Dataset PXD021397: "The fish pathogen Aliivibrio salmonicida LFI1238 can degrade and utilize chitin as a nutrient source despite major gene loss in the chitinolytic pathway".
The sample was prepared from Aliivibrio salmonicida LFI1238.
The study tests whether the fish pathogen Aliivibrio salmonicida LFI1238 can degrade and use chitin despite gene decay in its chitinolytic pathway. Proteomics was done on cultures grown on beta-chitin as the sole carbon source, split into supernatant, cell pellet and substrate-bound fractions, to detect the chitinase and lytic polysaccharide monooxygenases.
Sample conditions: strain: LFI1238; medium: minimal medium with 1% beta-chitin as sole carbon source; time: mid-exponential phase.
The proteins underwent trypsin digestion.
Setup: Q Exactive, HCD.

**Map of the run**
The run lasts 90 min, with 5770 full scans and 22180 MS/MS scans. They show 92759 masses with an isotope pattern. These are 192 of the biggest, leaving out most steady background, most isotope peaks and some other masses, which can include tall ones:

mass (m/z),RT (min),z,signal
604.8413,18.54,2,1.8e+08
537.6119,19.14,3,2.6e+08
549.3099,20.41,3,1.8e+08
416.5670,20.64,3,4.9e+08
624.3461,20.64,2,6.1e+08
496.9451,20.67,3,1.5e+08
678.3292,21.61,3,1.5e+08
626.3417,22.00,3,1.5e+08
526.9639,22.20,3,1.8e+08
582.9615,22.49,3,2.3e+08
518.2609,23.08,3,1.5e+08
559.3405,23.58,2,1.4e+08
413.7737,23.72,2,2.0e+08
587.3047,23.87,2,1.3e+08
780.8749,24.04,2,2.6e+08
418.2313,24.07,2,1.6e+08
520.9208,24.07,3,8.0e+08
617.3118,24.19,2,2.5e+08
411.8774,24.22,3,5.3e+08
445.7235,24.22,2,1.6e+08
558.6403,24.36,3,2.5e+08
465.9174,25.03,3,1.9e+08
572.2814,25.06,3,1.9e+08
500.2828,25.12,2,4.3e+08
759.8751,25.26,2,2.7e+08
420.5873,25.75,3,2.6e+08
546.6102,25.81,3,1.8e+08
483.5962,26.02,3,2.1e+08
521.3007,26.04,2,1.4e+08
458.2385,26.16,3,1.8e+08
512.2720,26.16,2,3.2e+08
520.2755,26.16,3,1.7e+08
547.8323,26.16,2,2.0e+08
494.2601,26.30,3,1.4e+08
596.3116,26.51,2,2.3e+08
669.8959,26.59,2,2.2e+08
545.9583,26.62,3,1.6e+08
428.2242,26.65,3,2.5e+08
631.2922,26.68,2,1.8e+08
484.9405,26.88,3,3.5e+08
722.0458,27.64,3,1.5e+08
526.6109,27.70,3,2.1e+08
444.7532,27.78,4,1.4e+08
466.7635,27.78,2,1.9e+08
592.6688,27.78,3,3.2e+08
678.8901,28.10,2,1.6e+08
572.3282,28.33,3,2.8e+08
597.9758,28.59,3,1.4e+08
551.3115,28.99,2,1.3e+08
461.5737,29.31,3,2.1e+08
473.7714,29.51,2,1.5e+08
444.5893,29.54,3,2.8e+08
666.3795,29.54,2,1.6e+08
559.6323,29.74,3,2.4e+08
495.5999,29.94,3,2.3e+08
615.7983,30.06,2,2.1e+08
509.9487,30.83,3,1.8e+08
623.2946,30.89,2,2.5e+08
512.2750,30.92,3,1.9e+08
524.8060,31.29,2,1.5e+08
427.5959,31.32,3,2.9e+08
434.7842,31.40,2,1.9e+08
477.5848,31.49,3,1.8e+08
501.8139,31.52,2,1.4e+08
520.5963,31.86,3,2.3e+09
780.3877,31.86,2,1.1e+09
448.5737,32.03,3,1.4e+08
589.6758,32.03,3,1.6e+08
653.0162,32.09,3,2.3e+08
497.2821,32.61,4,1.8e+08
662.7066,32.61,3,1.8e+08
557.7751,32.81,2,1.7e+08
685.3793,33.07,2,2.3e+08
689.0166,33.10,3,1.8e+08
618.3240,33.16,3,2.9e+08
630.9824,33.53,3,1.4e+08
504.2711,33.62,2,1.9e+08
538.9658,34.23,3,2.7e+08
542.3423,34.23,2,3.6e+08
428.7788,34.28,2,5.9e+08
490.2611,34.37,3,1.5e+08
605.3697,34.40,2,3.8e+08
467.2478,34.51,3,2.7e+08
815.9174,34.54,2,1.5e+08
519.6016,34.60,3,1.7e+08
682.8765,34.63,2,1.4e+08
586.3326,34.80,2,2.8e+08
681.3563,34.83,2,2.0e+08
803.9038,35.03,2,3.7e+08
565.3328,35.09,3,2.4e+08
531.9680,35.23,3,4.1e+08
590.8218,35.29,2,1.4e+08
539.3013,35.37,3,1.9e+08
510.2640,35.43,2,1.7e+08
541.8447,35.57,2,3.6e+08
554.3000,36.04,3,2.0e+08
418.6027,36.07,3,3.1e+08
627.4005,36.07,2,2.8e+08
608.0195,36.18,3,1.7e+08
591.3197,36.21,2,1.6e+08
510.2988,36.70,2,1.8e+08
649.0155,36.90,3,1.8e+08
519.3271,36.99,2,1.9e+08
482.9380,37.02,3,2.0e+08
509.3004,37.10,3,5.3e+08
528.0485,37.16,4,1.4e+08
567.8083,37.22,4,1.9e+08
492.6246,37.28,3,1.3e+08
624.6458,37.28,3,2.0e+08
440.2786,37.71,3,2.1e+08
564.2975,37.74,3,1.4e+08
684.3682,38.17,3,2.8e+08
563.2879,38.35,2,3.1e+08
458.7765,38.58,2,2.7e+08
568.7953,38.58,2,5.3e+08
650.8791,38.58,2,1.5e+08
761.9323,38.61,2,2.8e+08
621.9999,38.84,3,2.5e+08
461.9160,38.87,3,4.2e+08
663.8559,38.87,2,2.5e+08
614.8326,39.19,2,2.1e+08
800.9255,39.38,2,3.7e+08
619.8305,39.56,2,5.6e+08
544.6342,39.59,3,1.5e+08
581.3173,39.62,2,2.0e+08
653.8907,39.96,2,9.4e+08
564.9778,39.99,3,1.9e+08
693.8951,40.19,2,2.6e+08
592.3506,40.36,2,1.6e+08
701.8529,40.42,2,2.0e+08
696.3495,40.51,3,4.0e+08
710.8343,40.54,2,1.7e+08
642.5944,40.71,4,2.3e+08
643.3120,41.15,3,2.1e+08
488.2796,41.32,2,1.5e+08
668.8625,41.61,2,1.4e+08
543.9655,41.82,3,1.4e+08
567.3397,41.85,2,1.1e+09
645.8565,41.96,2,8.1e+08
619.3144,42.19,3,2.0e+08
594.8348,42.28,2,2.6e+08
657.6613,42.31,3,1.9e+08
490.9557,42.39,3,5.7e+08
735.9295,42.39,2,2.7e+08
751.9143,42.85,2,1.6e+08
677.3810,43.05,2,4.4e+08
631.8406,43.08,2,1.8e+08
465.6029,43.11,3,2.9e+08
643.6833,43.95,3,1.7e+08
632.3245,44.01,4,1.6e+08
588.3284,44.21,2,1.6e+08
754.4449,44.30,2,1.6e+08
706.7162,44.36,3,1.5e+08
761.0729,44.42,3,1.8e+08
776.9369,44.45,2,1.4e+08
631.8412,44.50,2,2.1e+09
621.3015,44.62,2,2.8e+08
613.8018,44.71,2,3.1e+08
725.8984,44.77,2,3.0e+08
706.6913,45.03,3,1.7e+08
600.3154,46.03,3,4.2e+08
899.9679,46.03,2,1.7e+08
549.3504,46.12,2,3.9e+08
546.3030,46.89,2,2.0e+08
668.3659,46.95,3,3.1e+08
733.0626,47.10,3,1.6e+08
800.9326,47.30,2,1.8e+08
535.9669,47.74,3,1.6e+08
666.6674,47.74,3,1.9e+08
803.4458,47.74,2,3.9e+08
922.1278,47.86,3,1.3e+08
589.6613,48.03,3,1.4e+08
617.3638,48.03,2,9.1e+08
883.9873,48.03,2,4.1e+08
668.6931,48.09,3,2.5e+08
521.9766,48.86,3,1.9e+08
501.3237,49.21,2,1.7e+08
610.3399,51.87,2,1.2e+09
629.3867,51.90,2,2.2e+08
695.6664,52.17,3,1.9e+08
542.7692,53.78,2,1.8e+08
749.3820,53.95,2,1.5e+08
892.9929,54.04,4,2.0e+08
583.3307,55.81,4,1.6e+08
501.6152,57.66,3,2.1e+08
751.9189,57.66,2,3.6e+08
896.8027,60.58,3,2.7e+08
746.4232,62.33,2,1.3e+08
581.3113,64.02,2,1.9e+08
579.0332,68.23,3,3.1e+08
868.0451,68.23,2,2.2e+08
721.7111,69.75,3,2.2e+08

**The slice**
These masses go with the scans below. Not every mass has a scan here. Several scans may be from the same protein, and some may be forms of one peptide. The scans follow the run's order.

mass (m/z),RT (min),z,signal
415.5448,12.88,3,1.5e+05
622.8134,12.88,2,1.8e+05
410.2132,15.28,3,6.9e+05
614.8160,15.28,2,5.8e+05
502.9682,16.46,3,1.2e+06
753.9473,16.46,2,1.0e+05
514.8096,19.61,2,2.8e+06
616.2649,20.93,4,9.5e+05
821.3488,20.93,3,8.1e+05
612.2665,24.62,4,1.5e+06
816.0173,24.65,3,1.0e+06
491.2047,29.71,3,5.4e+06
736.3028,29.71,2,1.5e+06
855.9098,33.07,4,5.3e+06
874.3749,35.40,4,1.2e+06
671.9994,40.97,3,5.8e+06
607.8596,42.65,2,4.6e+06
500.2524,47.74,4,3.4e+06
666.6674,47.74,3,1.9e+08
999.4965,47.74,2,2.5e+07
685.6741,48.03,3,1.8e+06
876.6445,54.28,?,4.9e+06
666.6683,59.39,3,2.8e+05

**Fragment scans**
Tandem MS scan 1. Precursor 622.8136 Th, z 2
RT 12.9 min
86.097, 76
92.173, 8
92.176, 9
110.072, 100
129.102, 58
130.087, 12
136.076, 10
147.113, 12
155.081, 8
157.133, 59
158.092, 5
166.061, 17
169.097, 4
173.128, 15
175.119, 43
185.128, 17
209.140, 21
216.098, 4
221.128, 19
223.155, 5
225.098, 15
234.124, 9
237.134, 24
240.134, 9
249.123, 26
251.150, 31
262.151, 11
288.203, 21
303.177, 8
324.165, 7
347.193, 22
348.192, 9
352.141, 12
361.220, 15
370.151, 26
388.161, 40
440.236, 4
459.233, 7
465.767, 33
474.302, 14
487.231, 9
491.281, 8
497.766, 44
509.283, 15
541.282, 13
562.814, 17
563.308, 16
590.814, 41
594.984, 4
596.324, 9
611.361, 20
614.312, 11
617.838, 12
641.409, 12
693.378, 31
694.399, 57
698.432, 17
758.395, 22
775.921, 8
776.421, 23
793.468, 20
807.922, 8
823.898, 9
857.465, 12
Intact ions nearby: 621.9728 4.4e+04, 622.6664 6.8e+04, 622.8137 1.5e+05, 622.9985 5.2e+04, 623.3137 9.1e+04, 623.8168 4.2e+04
Top candidate: YSHVM[+15.9949]HLVSR - very strong
Protein: Anthranilate synthase component 1 (trpE, B6EJA7)
Interpreted peaks: imm H = 110.072 | imm L/I = 86.097 | y6-CH4SO = 694.399 | y8++ = 497.766 | y1 = 175.119 | parent-CH4SO++ = 590.814 | b3 = 388.161 | y8-CH4SO++ = 465.767 | b3-H2O = 370.151 | y6 = 758.395 | y7-CH4SO = 793.468 | y5 = 611.361 | y9-CH4SO++ = 509.283 | y3 = 361.220 | y4 = 474.302 | y9++ = 541.282 | y7 = 857.465 | y2 = 262.151 | imm Y = 136.076 | b4 = 487.231 | a4 = 459.233 | int(SHV) = 324.165 | y1-NH3 = 158.092

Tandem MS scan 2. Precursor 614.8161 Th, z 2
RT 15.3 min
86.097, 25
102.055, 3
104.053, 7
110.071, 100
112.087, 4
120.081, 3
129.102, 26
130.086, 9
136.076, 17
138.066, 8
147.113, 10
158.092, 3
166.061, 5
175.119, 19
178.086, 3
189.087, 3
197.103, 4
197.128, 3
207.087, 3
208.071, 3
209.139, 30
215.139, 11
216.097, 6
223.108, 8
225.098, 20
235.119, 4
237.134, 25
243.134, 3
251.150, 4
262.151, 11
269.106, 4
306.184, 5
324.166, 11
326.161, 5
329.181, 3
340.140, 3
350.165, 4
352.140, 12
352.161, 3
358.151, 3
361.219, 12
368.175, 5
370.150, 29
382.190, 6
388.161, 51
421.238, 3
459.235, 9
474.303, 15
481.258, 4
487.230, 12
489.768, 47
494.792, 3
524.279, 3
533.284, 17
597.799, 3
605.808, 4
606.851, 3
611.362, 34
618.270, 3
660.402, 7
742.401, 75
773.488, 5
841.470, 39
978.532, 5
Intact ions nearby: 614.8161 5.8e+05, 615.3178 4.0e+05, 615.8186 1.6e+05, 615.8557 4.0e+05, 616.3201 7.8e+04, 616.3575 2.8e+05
Against scan 1, this peptide measures about 15.99 Da lighter. Recurring here: that scan's b3, b4, y1, y2, y3, y4 and y5. Shifted by that mass, divided by the ion's charge: that scan's y6 to 742.401, y7 to 841.470, y8++ to 489.768, y9++ to 533.284.
Top candidate: YSHVMHLVSR - very strong
Protein: Anthranilate synthase component 1 (trpE, B6EJA7)
Interpreted peaks: imm H = 110.071 | y6 = 742.401 | b3 = 388.161 | y8++ = 489.768 | y7 = 841.470 | y5 = 611.362 | int(HV-CO) = 209.139 | b3-H2O = 370.150 | imm L/I = 86.097 | int(HV) = 237.134 | int(SH) = 225.098 | y1 = 175.119 | y9++ = 533.284 | imm Y = 136.076 | y4 = 474.303 | b4 = 487.230 | y3 = 361.219 | int(SHV) = 324.166 | y2 = 262.151 | a4 = 459.235 | a2 = 223.108 | imm M = 104.053 | int(MHL) = 382.190 | y8 = 978.532 | int(HVM) = 368.175 | y5++ = 306.184 | y8-NH3++ = 481.258 | int(HL) = 251.150 | parent-H2O++ = 605.808 | int(MH) = 269.106 | imm R-NH3 = 112.087 | int(SH-CO) = 197.103 | y1-NH3 = 158.092 | int(SH-H2O) = 207.087 | y9-H2O++ = 524.279 | y7++ = 421.238 | b5 = 618.270

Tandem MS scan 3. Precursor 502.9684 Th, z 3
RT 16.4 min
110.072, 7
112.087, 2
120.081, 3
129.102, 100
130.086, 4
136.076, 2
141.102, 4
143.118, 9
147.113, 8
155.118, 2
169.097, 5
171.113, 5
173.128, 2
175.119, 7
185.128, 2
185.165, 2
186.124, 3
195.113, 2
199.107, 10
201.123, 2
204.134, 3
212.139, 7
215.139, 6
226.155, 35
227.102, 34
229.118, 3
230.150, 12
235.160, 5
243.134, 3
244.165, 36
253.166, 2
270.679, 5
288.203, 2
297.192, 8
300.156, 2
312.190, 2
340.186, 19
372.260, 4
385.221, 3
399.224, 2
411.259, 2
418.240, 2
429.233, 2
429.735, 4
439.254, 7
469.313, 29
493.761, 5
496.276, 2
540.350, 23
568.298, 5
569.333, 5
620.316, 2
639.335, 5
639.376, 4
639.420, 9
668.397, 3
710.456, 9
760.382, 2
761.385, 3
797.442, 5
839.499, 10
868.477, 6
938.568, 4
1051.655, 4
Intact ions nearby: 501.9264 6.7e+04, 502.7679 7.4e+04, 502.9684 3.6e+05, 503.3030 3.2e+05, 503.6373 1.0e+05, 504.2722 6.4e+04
Top candidate: TKPEIVEAVAPKPK - very strong
Protein: Cell division protein FtsN (VSAL_I2741, B6EMM1)
Interpreted peaks: y1-H2O = 129.102 | y2 = 244.165 | y2-H2O = 226.155 | y4 = 469.313 | y5 = 540.350 | int(PEI) = 340.186 | b2 = 230.150 | y8 = 839.499 | y7 = 710.456 | y6 = 639.420 | int(APK) = 297.192 | y1 = 147.113 | int(PEIV) = 439.254 | b2-H2O = 212.139 | b8 = 868.477 | y4++ = 235.160 | int(PEIVEA) = 639.335 | b5 = 569.333 | int(PEIVE) = 568.298 | y5++ = 270.679 | b7 = 797.442 | y9 = 938.568 | y3 = 372.260 | y12++ = 639.376 | y10 = 1051.655 | y1-NH3 = 130.086 | b6 = 668.397 | int(VEA) = 300.156 | b7++ = 399.224

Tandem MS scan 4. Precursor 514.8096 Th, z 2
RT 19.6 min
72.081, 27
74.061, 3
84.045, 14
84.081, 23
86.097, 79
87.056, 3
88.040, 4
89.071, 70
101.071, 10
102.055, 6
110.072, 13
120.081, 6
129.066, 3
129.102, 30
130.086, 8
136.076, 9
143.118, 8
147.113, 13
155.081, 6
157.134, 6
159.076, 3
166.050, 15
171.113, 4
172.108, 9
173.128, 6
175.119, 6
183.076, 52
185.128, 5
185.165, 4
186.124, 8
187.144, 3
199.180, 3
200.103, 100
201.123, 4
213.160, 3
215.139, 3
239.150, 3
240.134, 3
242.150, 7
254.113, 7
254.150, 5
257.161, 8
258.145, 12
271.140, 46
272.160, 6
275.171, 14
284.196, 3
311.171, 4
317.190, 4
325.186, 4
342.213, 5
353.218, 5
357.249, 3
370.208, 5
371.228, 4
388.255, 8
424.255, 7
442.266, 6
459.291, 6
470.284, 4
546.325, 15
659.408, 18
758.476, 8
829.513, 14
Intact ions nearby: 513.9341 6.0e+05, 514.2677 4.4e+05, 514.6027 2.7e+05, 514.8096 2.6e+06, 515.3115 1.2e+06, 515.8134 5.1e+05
Top candidate: AQAVISAIQK - very strong
Protein: Anthranilate synthase component 1 (trpE, B6EJA7)
Interpreted peaks: b2 = 200.103 | imm L/I = 86.097 | b2-NH3 = 183.076 | b3 = 271.140 | y1-H2O = 129.102 | imm V = 72.081 | imm K-NH3 = 84.081 | y6 = 659.408 | y5 = 546.325 | y8 = 829.513 | y2 = 275.171 | imm Q-NH3 = 84.045 | y1 = 147.113 | y2-NH3 = 258.145 | imm Q = 101.071 | a2 = 172.108 | int(AV-CO) = 143.118 | y3 = 388.255 | y2-H2O = 257.161 | y7 = 758.476 | y1-NH3 = 130.086 | b3-NH3 = 254.113 | int(IQ) = 242.150 | int(AI-CO) = 157.134 | y4-NH3 = 442.266 | y4 = 459.291 | int(IS-CO) = 173.128 | int(ISA) = 272.160 | int(ISA-H2O) = 254.150 | a4 = 342.213 | int(AI) = 185.128 | b4 = 370.208 | y9-H2O++ = 470.284 | int(AV) = 171.113 | int(IS) = 201.123 | int(VI-CO) = 185.165 | y3-NH3 = 371.228 | int(AVI) = 284.196 | int(VI) = 213.160 | int(SA) = 159.076

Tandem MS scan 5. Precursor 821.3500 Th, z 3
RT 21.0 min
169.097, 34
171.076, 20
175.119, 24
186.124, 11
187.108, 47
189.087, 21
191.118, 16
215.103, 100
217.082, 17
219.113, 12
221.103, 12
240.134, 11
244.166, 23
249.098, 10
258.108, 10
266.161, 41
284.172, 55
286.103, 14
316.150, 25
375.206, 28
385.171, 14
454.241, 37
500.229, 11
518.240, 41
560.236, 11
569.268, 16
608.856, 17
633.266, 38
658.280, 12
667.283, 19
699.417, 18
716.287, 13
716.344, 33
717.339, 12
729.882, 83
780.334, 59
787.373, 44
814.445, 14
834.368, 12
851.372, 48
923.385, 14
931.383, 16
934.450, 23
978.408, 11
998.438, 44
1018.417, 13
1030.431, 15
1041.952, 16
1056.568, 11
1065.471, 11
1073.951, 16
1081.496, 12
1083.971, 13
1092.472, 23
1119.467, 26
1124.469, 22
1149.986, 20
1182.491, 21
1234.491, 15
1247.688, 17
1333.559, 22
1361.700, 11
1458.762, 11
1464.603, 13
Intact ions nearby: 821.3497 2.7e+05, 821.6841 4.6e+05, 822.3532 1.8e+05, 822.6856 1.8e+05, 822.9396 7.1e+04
Top candidate: VDTSSQNSRNEDMFAFDSM[+15.9949]HK - very strong
Protein: Outer membrane protein (VSAL_I1132, B6EJ86)
Interpreted peaks: b2 = 215.103 | y6 = 780.334 | y2 = 284.172 | y7 = 851.372 | a2 = 187.108 | y8 = 998.438 | y7-CH4SO = 787.373 | y2-H2O = 266.161 | y4 = 518.240 | y5 = 633.266 | y4-CH4SO = 454.241 | b3 = 316.150 | y19-CH4SO++ = 1092.472 | y19++ = 1124.469 | b12 = 1333.559 | int(TS) = 189.087 | int(TS-H2O) = 171.076 | b12++ = 667.283 | int(DT) = 217.082 | y18-CH4SO++ = 1041.952 | y18++ = 1073.951 | y5-CH4SO = 569.268 | int(FA-CO) = 191.118 | y17++ = 1030.431 | b4-H2O = 385.171 | b13 = 1464.603 | int(FA) = 219.113 | b12-H2O++ = 658.280 | y16-NH3++ = 978.408 | y4-H2O = 500.229

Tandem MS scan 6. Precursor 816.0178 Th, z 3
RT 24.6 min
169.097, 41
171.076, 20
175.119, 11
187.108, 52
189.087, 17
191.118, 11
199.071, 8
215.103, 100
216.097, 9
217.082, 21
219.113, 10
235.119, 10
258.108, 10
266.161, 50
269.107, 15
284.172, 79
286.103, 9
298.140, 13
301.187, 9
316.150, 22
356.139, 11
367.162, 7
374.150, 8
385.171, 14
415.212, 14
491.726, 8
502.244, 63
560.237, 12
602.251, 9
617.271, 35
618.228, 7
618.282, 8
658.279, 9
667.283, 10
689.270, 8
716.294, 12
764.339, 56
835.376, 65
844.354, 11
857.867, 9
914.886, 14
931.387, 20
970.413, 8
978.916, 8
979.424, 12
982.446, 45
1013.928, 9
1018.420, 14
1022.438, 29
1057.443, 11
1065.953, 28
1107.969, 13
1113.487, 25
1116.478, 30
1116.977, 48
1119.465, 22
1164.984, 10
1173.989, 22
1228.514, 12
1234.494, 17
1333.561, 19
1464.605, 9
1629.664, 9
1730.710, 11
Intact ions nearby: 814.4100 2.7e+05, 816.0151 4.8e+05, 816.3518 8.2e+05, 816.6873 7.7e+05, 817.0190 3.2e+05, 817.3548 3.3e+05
Relative to scan 5, the neutral mass is about 16.00 Da lighter. The peaks in common include scan 5's b2, b3, b12, b12++, b13 and y2. Shifted by that mass: that scan's y4 to 502.244, y5 to 617.271, y6 to 764.339, y7 to 835.376, y8 to 982.446.
Top candidate: VDTSSQNSRNEDMFAFDSMHK - very strong
Protein: Outer membrane protein (VSAL_I1132, B6EJ86)
Interpreted peaks: b2 = 215.103 | y2 = 284.172 | y7 = 835.376 | y4 = 502.244 | y6 = 764.339 | a2 = 187.108 | y2-H2O = 266.161 | y19++ 13C = 1116.977 | y8 = 982.446 | y5 = 617.271 | y19++ = 1116.478 | y17++ = 1022.438 | y18++ = 1065.953 | y9 = 1113.487 | b3 = 316.150 | y20++ = 1173.989 | int(DT) = 217.082 | int(TS-H2O) = 171.076 | b12 = 1333.561 | int(TS) = 189.087 | int(MH) = 269.107 | y15++ = 914.886 | b4-H2O = 385.171 | y3 = 415.212 | b3-H2O = 298.140 | y19-NH3++ = 1107.969 | y16++ 13C = 979.424 | y10 = 1228.514 | int(SMH) = 356.139 | int(FA-CO) = 191.118 | y18-NH3++ = 1057.443 | y20-H2O++ = 1164.984 | b12++ = 667.283 | int(FA) = 219.113 | b13 = 1464.605 | y17-NH3++ = 1013.928 | int(SQ) = 216.097 | y14++ = 857.867 | b12-H2O++ = 658.279 | int(DT-H2O) = 199.071 | y16-NH3++ = 970.413 | y16++ = 978.916 | y8++ = 491.726

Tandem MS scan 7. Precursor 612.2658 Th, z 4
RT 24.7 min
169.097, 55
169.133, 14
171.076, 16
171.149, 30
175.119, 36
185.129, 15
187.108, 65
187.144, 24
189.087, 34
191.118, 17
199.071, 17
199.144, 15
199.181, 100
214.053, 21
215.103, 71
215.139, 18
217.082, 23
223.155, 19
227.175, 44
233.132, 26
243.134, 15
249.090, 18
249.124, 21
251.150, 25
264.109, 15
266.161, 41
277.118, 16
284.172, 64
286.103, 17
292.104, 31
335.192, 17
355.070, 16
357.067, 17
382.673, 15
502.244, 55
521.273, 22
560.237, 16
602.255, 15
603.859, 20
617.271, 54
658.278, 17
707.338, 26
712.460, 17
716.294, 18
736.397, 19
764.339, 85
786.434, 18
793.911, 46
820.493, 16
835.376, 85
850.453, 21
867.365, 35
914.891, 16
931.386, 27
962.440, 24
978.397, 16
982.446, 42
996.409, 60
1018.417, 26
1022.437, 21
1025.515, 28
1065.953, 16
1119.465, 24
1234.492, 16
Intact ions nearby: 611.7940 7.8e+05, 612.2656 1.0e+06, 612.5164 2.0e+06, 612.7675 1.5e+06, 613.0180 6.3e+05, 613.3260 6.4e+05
Same neutral mass as scan 6, in a different charge state and at about the same time. The peaks in common include that scan's y4, y5, y6, y7, y8, y15++, y17++ and y18++.
Top candidate: VDTSSQNSRNEDMFAFDSMHK - very strong
Protein: Outer membrane protein (VSAL_I1132, B6EJ86)
Interpreted peaks: y6 = 764.339 | y7 = 835.376 | b2 = 215.103 | a2 = 187.108 | y2 = 284.172 | y4 = 502.244 | y5 = 617.271 | y8 = 982.446 | y2-H2O = 266.161 | y17++ = 1022.437 | b12-H2O++ = 658.278 | y15++ = 914.891 | y18++ = 1065.953 | y6++ = 382.673

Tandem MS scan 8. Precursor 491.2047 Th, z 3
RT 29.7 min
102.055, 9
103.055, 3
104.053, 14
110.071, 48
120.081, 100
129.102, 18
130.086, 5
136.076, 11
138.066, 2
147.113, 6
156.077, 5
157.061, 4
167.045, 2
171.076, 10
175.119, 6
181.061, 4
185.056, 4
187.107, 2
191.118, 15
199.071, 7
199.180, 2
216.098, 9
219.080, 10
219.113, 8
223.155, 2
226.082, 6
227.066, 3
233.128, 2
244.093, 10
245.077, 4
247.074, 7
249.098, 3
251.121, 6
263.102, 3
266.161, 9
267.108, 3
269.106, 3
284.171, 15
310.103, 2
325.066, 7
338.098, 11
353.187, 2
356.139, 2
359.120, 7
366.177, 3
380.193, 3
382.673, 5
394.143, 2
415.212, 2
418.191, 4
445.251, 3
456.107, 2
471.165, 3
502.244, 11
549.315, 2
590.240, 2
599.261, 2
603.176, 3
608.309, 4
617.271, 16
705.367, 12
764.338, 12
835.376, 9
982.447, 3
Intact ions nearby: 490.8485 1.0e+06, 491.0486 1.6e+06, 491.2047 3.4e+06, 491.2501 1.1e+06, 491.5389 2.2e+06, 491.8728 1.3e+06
Compared with scan 6, this peptide measures about 974.44 Da lighter. Shared peaks include scan 6's y2, y3, y4, y5, y6, y7 and y8. Shifted by that mass: scan 6's b12 to 359.120 (b3 here).
Top candidate: NEDMFAFDSMHK - very strong
Protein: Outer membrane protein (VSAL_I1132, B6EJ86)
Interpreted peaks: imm F = 120.081 | imm H = 110.071 | y1-H2O = 129.102 | y5 = 617.271 | int(FA-CO) = 191.118 | y2 = 284.171 | imm M = 104.053 | y6 = 764.338 | y4 = 502.244 | int(SM) = 219.080 | b2 = 244.093 | a2 = 216.098 | y7 = 835.376 | y2-H2O = 266.161 | imm E = 102.055 | int(FA) = 219.113 | int(DM) = 247.074 | b3 = 359.120 | y1 = 147.113 | b2-H2O = 226.082 | y1-NH3 = 130.086 | y6++ = 382.673 | int(ED) = 245.077 | y7++ = 418.191 | int(FD) = 263.102 | b2-NH3 = 227.066 | int(MH) = 269.106 | y8 = 982.447 | int(DSMH) = 471.165 | int(DMF) = 394.143 | y3 = 415.212 | y5-H2O = 599.261 | int(SMH) = 356.139

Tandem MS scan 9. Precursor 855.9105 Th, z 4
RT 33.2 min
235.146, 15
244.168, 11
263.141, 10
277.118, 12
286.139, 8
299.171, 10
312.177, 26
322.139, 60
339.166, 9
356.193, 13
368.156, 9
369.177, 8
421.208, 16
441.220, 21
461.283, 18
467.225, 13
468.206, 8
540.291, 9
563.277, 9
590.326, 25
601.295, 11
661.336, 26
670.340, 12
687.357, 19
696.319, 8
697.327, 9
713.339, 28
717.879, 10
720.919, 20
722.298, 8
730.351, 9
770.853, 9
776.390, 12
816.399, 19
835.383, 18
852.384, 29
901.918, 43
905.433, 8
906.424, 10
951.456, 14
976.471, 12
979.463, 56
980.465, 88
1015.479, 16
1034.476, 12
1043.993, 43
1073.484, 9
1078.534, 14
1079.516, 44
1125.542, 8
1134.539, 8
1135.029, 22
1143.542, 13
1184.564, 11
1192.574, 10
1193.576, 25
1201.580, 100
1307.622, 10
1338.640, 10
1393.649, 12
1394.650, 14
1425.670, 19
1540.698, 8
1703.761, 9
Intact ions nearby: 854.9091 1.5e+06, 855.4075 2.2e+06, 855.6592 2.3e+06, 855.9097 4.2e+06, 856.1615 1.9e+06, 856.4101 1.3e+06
Top candidate: SAYVEDGIAQVQAGAGVVYDSHPQAEADETRGK selected as M+2 - very strong
Protein: Anthranilate synthase component 1 (trpE, B6EJA7)
Interpreted peaks: y11 = 1201.580 | b3 = 322.139 | y21++ = 1079.516 | y16++ = 901.918 | y20++ = 1043.993 | y15++ = 852.384 | y13++ = 713.339 | y5 = 590.326 | y22-NH3++ = 1135.029 | y13 = 1425.670 | b8 = 835.383 | y4 = 461.283 | b4 = 421.208 | y19++ = 1015.479 | int(YV-CO) = 235.146 | y17++ = 951.456 | y22++ = 1143.542 | int(QVQ) = 356.193 | y9 = 976.471 | y7 = 776.390 | b10 = 1034.476 | y11++ = 601.295 | y11-NH3 = 1184.564 | int(AQV) = 299.171 | int(YV) = 263.141 | b9 = 906.424 | y12 = 1338.640 | y15 = 1703.761 | y14++ = 770.853 | y14 = 1540.698 | b7 = 722.298 | int(DGI) = 286.139 | y8 = 905.433 | y22-H2O++ = 1134.539

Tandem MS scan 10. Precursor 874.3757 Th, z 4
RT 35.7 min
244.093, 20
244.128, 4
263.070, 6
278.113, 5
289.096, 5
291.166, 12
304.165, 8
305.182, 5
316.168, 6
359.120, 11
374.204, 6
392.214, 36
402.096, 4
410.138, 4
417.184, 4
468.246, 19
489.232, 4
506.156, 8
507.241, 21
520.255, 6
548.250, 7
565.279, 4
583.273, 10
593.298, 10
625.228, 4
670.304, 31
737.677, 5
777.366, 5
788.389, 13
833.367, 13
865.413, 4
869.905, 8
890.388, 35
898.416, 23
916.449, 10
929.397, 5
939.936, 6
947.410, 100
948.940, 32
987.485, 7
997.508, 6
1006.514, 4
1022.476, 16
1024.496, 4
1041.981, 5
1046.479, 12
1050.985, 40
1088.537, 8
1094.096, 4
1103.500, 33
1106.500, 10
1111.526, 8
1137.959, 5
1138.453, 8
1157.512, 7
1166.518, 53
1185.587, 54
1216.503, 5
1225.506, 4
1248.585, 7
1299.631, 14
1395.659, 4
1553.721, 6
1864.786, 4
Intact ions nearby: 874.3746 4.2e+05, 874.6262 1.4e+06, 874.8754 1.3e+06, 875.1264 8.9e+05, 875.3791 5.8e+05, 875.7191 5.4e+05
Top candidate: NEDM[+15.9949]FAFDSM[+15.9949]HKDQFSVSGSVGVGGYYDTGSK - strong
Protein: Outer membrane protein (VSAL_I1132, B6EJ86)
Interpreted peaks: y9 = 947.410 | y4 = 392.214 | y8 = 890.388 | y11 = 1103.500 | y6 = 670.304 | y5 = 507.241 | b2 = 244.093 | y7 = 833.367 | y3 = 291.166 | y10 = 1046.479 | b3 = 359.120 | b4 = 506.156 | b20-NH3++ = 1138.453 | int(DM[+15.9949]) = 263.070 | y4-H2O = 374.204 | y9-H2O = 929.397 | b22-NH3++ = 1216.503 | b20-H2O++ = 1137.959 | int(GGY) = 278.113 | int(DM[+15.9949]F) = 410.138 | int(KD) = 244.128 | y5-H2O = 489.232 | y7++ = 417.184

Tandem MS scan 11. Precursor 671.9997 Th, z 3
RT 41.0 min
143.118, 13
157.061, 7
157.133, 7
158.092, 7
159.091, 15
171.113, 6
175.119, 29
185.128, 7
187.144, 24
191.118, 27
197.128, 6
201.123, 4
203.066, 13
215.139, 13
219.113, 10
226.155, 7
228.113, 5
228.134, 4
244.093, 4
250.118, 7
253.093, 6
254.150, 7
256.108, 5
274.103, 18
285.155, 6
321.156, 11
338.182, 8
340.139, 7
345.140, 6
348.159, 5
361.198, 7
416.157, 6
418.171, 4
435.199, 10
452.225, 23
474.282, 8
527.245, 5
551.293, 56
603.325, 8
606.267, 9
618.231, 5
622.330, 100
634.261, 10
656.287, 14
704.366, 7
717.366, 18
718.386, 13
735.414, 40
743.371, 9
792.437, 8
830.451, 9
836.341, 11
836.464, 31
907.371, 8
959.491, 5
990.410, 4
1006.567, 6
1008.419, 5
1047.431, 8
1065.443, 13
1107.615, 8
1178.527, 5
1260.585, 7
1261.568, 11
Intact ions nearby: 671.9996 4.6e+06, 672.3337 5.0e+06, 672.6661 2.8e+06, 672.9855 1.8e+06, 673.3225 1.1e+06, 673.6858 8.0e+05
Top candidate: AFYDHW[+15.9949]ATGLTLAVNYR - moderate
Protein: Outer membrane protein (VSAL_I1132, B6EJ86), if the peptide is right
Interpreted peaks: y5 = 622.330 | y4 = 551.293 | y6 = 735.414 | y7 = 836.464 | y1 = 175.119 | a2 = 191.118 | int(LT-CO) = 187.144 | y3 = 452.225 | imm W = 159.091 | int(LT) = 215.139 | b9 = 1065.443 | int(GL-CO) = 143.118 | y6-NH3 = 718.386 | b11-H2O = 1261.568 | b6 = 836.341 | y2-NH3 = 321.156 | b5 = 634.261 | y3-NH3 = 435.199 | b2 = 219.113 | a5 = 606.267 | y10 = 1107.615 | b9-H2O = 1047.431 | y2 = 338.182 | b7 = 907.371 | int(LA) = 185.128 | int(HW[+15.9949]) = 340.139 | int(LA-CO) = 157.133 | y1-NH3 = 158.092 | int(YDH) = 416.157 | int(GL) = 171.113 | y9 = 1006.567 | int(LT-H2O) = 197.128 | int(AVN) = 285.155 | int(DH) = 253.093 | int(YDHW[+15.9949]) = 618.231 | b8 = 1008.419 | b10 = 1178.527 | b8-H2O = 990.410

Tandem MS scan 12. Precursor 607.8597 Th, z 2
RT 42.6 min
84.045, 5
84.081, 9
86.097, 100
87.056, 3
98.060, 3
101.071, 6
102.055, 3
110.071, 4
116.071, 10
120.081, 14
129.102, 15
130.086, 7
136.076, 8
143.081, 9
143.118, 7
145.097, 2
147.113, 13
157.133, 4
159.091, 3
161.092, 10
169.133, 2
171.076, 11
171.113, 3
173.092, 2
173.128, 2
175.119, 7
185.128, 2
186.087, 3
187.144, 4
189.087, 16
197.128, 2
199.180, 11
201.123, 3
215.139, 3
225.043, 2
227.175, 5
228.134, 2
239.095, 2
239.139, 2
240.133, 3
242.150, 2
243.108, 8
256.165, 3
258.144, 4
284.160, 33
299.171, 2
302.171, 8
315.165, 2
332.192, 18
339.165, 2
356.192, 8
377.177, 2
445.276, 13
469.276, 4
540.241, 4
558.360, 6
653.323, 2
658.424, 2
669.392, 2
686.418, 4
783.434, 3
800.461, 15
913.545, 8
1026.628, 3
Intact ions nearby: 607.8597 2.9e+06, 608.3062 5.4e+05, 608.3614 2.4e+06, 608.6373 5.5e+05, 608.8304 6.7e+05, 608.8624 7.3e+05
Top candidate: STLLNQILGQK - very strong
Protein: GTPase Era (era, B6EKM8)
Interpreted peaks: imm L/I = 86.097 | b3-H2O = 284.160 | y3 = 332.192 | b2 = 189.087 | y1-H2O = 129.102 | y7 = 800.461 | y4 = 445.276 | y1 = 147.113 | int(LL-CO) = 199.180 | b2-H2O = 171.076 | a2 = 161.092 | imm K-NH3 = 84.081 | int(LNQ) = 356.192 | y8 = 913.545 | b3 = 302.171 | int(NQ) = 243.108 | int(LG-CO) = 143.118 | y1-NH3 = 130.086 | y5 = 558.360 | imm Q = 101.071 | int(LL) = 227.175 | imm Q-NH3 = 84.045 | int(TL-CO) = 187.144 | y2-NH3 = 258.144 | y6 = 686.418 | int(LLNQ) = 469.276 | int(LG) = 171.113 | int(TL) = 215.139 | y7-NH3 = 783.434 | int(GQ) = 186.087 | imm N = 87.056 | y9 = 1026.628 | int(LN) = 228.134 | int(TL-H2O) = 197.128 | y3-NH3 = 315.165 | y6-NH3 = 669.392 | int(QI) = 242.150 | int(LGQ) = 299.171

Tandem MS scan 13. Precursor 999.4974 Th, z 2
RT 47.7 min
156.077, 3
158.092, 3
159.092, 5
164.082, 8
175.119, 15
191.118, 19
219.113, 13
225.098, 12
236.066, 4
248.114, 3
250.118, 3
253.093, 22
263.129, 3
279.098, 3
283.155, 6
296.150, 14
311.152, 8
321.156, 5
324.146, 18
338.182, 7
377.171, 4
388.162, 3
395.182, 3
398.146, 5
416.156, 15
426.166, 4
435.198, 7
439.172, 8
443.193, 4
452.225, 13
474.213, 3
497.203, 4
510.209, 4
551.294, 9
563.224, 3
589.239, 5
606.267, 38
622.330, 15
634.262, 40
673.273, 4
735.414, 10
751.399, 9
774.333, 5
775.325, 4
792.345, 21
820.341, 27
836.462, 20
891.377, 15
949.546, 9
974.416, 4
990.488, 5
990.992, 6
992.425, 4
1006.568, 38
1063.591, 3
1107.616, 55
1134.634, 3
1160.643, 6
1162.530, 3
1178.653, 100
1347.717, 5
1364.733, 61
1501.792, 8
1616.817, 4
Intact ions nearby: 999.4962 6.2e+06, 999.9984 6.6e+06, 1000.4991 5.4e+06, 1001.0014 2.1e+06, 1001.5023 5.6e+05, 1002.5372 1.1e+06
Top candidate: AFYDHWATGLTLAVNYR - very strong
Protein: Outer membrane protein (VSAL_I1132, B6EJ86)
Interpreted peaks: y11 = 1178.653 | y12 = 1364.733 | y10 = 1107.616 | b5 = 634.262 | a5 = 606.267 | y9 = 1006.568 | b6 = 820.341 | int(DH) = 253.093 | a6 = 792.345 | y7 = 836.462 | a2 = 191.118 | int(HW) = 324.146 | y1 = 175.119 | int(YDH) = 416.156 | b7 = 891.377 | y5 = 622.330 | int(HW-CO) = 296.150 | b2 = 219.113 | y3 = 452.225 | int(DH-CO) = 225.098 | y6 = 735.414 | y4 = 551.294 | y13++ = 751.399 | y8 = 949.546 | int(DHW) = 439.172 | y13 = 1501.792 | y2 = 338.182 | y3-NH3 = 435.198 | parent-NH3++ = 990.992 | y11-H2O = 1160.643 | imm W = 159.092 | y2-NH3 = 321.156 | parent-H2O++ = 990.488 | b4 = 497.203 | y14 = 1616.817 | int(FYD) = 426.166 | b8 = 992.425 | int(DHWA) = 510.209 | b8-H2O = 974.416 | int(FYDH) = 563.224 | int(HWA) = 395.182 | b10 = 1162.530 | y1-NH3 = 158.092 | int(YD) = 279.098

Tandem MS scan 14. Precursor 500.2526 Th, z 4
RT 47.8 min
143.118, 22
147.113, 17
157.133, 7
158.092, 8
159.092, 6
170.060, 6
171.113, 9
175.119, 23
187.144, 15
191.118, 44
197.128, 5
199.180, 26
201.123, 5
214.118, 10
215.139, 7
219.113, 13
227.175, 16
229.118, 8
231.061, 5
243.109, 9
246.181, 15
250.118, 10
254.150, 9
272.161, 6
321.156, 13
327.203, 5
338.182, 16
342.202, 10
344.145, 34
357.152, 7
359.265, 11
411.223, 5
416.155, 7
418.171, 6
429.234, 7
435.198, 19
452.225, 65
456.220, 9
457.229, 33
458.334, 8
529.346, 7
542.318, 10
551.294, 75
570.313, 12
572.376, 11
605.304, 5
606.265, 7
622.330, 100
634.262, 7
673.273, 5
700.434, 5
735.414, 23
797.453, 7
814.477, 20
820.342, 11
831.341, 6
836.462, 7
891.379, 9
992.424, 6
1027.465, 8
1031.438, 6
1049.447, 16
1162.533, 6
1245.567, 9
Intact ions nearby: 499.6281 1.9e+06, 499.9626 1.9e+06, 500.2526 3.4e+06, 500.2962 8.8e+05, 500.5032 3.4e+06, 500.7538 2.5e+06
The same neutral mass as scan 13, at another charge and at about the same time. Shared peaks include that scan's b10, y1, y2, y3, y4, y5, y6 and y7.
Top candidate: AFYDHWATGLTLAVNYR - very strong
Protein: Outer membrane protein (VSAL_I1132, B6EJ86)
Interpreted peaks: y5 = 622.330 | y4 = 551.294 | y3 = 452.225 | a2 = 191.118 | y6 = 735.414 | y1 = 175.119 | int(GL-CO) = 143.118 | y3-NH3 = 435.198 | y2 = 338.182 | b9 = 1049.447 | int(LT-CO) = 187.144 | y2-NH3 = 321.156 | b2 = 219.113 | b6 = 820.342 | int(VN) = 214.118 | b11-H2O = 1245.567 | int(GL) = 171.113 | b7 = 891.379 | int(TGL-H2O) = 254.150 | y1-NH3 = 158.092 | int(LT) = 215.139 | a5 = 606.265 | int(YDH) = 416.155 | b5 = 634.262 | y7 = 836.462 | b9-H2O = 1031.438 | b8 = 992.424 | imm W = 159.092 | b10 = 1162.533 | int(TGL) = 272.161 | y5-NH3 = 605.304 | int(LT-H2O) = 197.128
Probable co-eluting peptide: LLDDLINQNVIVK/3 at m/z 499.63, with y1 = 147.113 | b2 = 227.175 | y2 = 246.181 | b3 = 342.202 | y3 = 359.265 | b4 = 457.229 | y4 = 458.334 | b5 = 570.313 | y5 = 572.376 | y6 = 700.434 | y7 = 814.477

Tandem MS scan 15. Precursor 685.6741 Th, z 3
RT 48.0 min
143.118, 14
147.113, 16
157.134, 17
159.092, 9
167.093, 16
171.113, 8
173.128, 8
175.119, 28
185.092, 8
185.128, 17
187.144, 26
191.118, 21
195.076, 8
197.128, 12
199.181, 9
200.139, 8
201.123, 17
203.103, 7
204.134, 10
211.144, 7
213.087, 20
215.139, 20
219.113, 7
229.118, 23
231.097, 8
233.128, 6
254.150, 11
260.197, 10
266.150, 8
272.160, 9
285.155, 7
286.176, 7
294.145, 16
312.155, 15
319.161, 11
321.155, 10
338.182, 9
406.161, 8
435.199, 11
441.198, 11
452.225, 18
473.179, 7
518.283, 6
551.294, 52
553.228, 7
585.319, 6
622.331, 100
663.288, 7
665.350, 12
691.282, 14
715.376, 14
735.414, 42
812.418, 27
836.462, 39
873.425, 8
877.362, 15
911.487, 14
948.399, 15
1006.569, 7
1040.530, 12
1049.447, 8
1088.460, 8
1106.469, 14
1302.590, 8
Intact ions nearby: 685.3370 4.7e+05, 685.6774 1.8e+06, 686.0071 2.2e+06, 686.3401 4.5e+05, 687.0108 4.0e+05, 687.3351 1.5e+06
Compared with scan 14, the neutral mass is about 57.02 Da heavier. The peaks in common include scan 14's b2, y1, y2, y3, y4, y5, y6 and y7. Shifted by that mass: scan 14's b5 to 691.282, b6 to 877.362, b7 to 948.399, b8 to 1049.447, b9 to 1106.469.
Top candidate: AFYDH[+57.0215]WATGLTLAVNYR - weak; [+57.0215]-AFYDHWATGLTLAVNYR - very weak; AFYD[+57.0215]HWATGLTLAVNYR - very weak
Too few site-determining ions to place the modification firmly.
Protein: Outer membrane protein (VSAL_I1132, B6EJ86), if the peptide is right
Interpreted peaks under the best match: y5 = 622.331 | y4 = 551.294 | y6 = 735.414 | y7 = 836.462 | y1 = 175.119 | int(LT-CO) = 187.144 | a2 = 191.118 | int(LT) = 215.139 | y3 = 452.225 | int(LA) = 185.128 | int(LA-CO) = 157.134 | b6 = 877.362 | b7 = 948.399 | b9 = 1106.469 | int(GL-CO) = 143.118 | b5 = 691.282 | int(LT-H2O) = 197.128 | int(TGL-H2O) = 254.150 | y3-NH3 = 435.199 | y2-NH3 = 321.155 | imm W = 159.092 | y2 = 338.182 | int(TGL) = 272.160 | b9-H2O = 1088.460 | b11-H2O = 1302.590 | int(GL) = 171.113 | b8 = 1049.447 | a5 = 663.288 | b2 = 219.113 | int(AVN) = 285.155 | int(YDH[+57.0215]) = 473.179 | y9 = 1006.569 | int(TLA) = 286.176

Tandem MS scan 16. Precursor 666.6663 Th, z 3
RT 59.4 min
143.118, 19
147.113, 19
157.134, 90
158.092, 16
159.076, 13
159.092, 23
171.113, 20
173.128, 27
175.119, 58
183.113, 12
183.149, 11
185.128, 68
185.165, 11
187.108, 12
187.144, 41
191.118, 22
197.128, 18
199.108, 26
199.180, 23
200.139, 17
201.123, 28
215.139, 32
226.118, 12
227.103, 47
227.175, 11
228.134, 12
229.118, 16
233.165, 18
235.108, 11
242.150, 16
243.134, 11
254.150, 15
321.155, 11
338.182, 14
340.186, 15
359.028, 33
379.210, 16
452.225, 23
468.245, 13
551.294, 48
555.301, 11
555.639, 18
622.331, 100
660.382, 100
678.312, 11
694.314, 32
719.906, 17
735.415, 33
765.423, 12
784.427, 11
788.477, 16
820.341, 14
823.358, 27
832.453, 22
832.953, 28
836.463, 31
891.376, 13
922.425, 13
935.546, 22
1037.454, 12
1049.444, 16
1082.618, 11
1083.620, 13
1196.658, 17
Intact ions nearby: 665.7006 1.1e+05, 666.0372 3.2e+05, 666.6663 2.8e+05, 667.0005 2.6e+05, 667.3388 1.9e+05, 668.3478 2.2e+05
The same neutral mass as scan 13, at another charge, but 12 min later. The peaks in common include scan 13's b7, y1, y2, y3, y4, y5, y6 and y7.
Top candidate: AFYDHWATGLTLAVNYR - very strong
Protein: Outer membrane protein (VSAL_I1132, B6EJ86)
Interpreted peaks: y5 = 622.331 | y1 = 175.119 | y4 = 551.294 | y6 = 735.415 | y7 = 836.463 | y3 = 452.225 | imm W = 159.092 | a2 = 191.118 | y1-NH3 = 158.092 | b9 = 1049.444 | b6 = 820.341 | y2 = 338.182 | b7 = 891.376 | y2-NH3 = 321.155

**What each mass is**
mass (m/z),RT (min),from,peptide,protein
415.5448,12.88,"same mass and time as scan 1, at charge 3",YSHVM[+15.9949]HLVSR,trpE
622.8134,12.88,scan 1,YSHVM[+15.9949]HLVSR,trpE
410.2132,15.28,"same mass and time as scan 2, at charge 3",YSHVMHLVSR,trpE
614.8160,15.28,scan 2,YSHVMHLVSR,trpE
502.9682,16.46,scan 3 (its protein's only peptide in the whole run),TKPEIVEAVAPKPK,Cell division protein FtsN (B6EMM1) (rests on one peptide)
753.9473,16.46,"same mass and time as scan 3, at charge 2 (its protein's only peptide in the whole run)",TKPEIVEAVAPKPK,Cell division protein FtsN (B6EMM1) (rests on one peptide)
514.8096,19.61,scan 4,AQAVISAIQK,trpE
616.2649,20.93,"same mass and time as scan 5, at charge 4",VDTSSQNSRNEDMFAFDSM[+15.9949]HK,Outer membrane protein (B6EJ86)
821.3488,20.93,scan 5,VDTSSQNSRNEDMFAFDSM[+15.9949]HK,Outer membrane protein (B6EJ86)
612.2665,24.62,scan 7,VDTSSQNSRNEDMFAFDSMHK,Outer membrane protein (B6EJ86)
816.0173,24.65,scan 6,VDTSSQNSRNEDMFAFDSMHK,Outer membrane protein (B6EJ86)
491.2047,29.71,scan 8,NEDMFAFDSMHK,Outer membrane protein (B6EJ86)
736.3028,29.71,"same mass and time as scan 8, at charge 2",NEDMFAFDSMHK,Outer membrane protein (B6EJ86)
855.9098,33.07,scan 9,SAYVEDGIAQVQAGAGVVYDSHPQAEADETRGK selected as M+2,trpE
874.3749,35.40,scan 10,NEDM[+15.9949]FAFDSM[+15.9949]HKDQFSVSGSVGVGGYYDTGSK,Outer membrane protein (B6EJ86)
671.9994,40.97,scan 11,AFYDHW[+15.9949]ATGLTLAVNYR (uncertain),"Outer membrane protein (B6EJ86), if the peptide is right"
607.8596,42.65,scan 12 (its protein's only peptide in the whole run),STLLNQILGQK,era (rests on one peptide)
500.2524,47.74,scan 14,AFYDHWATGLTLAVNYR,Outer membrane protein (B6EJ86)
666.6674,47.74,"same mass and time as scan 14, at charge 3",AFYDHWATGLTLAVNYR,Outer membrane protein (B6EJ86)
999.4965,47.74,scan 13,AFYDHWATGLTLAVNYR,Outer membrane protein (B6EJ86)
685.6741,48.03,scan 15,AFYDH[+57.0215]WATGLTLAVNYR (uncertain),"Outer membrane protein (B6EJ86), if the peptide is right"
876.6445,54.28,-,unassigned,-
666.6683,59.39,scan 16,AFYDHWATGLTLAVNYR,Outer membrane protein (B6EJ86)

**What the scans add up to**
- Scans 1, 2, 4 and 9: 3 peptides of Anthranilate synthase component 1 (trpE, B6EJA7). These scans cover residues 414-423 and 491-533 of its 545 residues.
- Scans 5, 6, 7, 8, 10, 13, 14 and 16: 4 peptides of Outer membrane protein (VSAL_I1132, B6EJ86). These scans cover residues 20-77 of its 332 residues. Scans 11 and 15 may belong here too.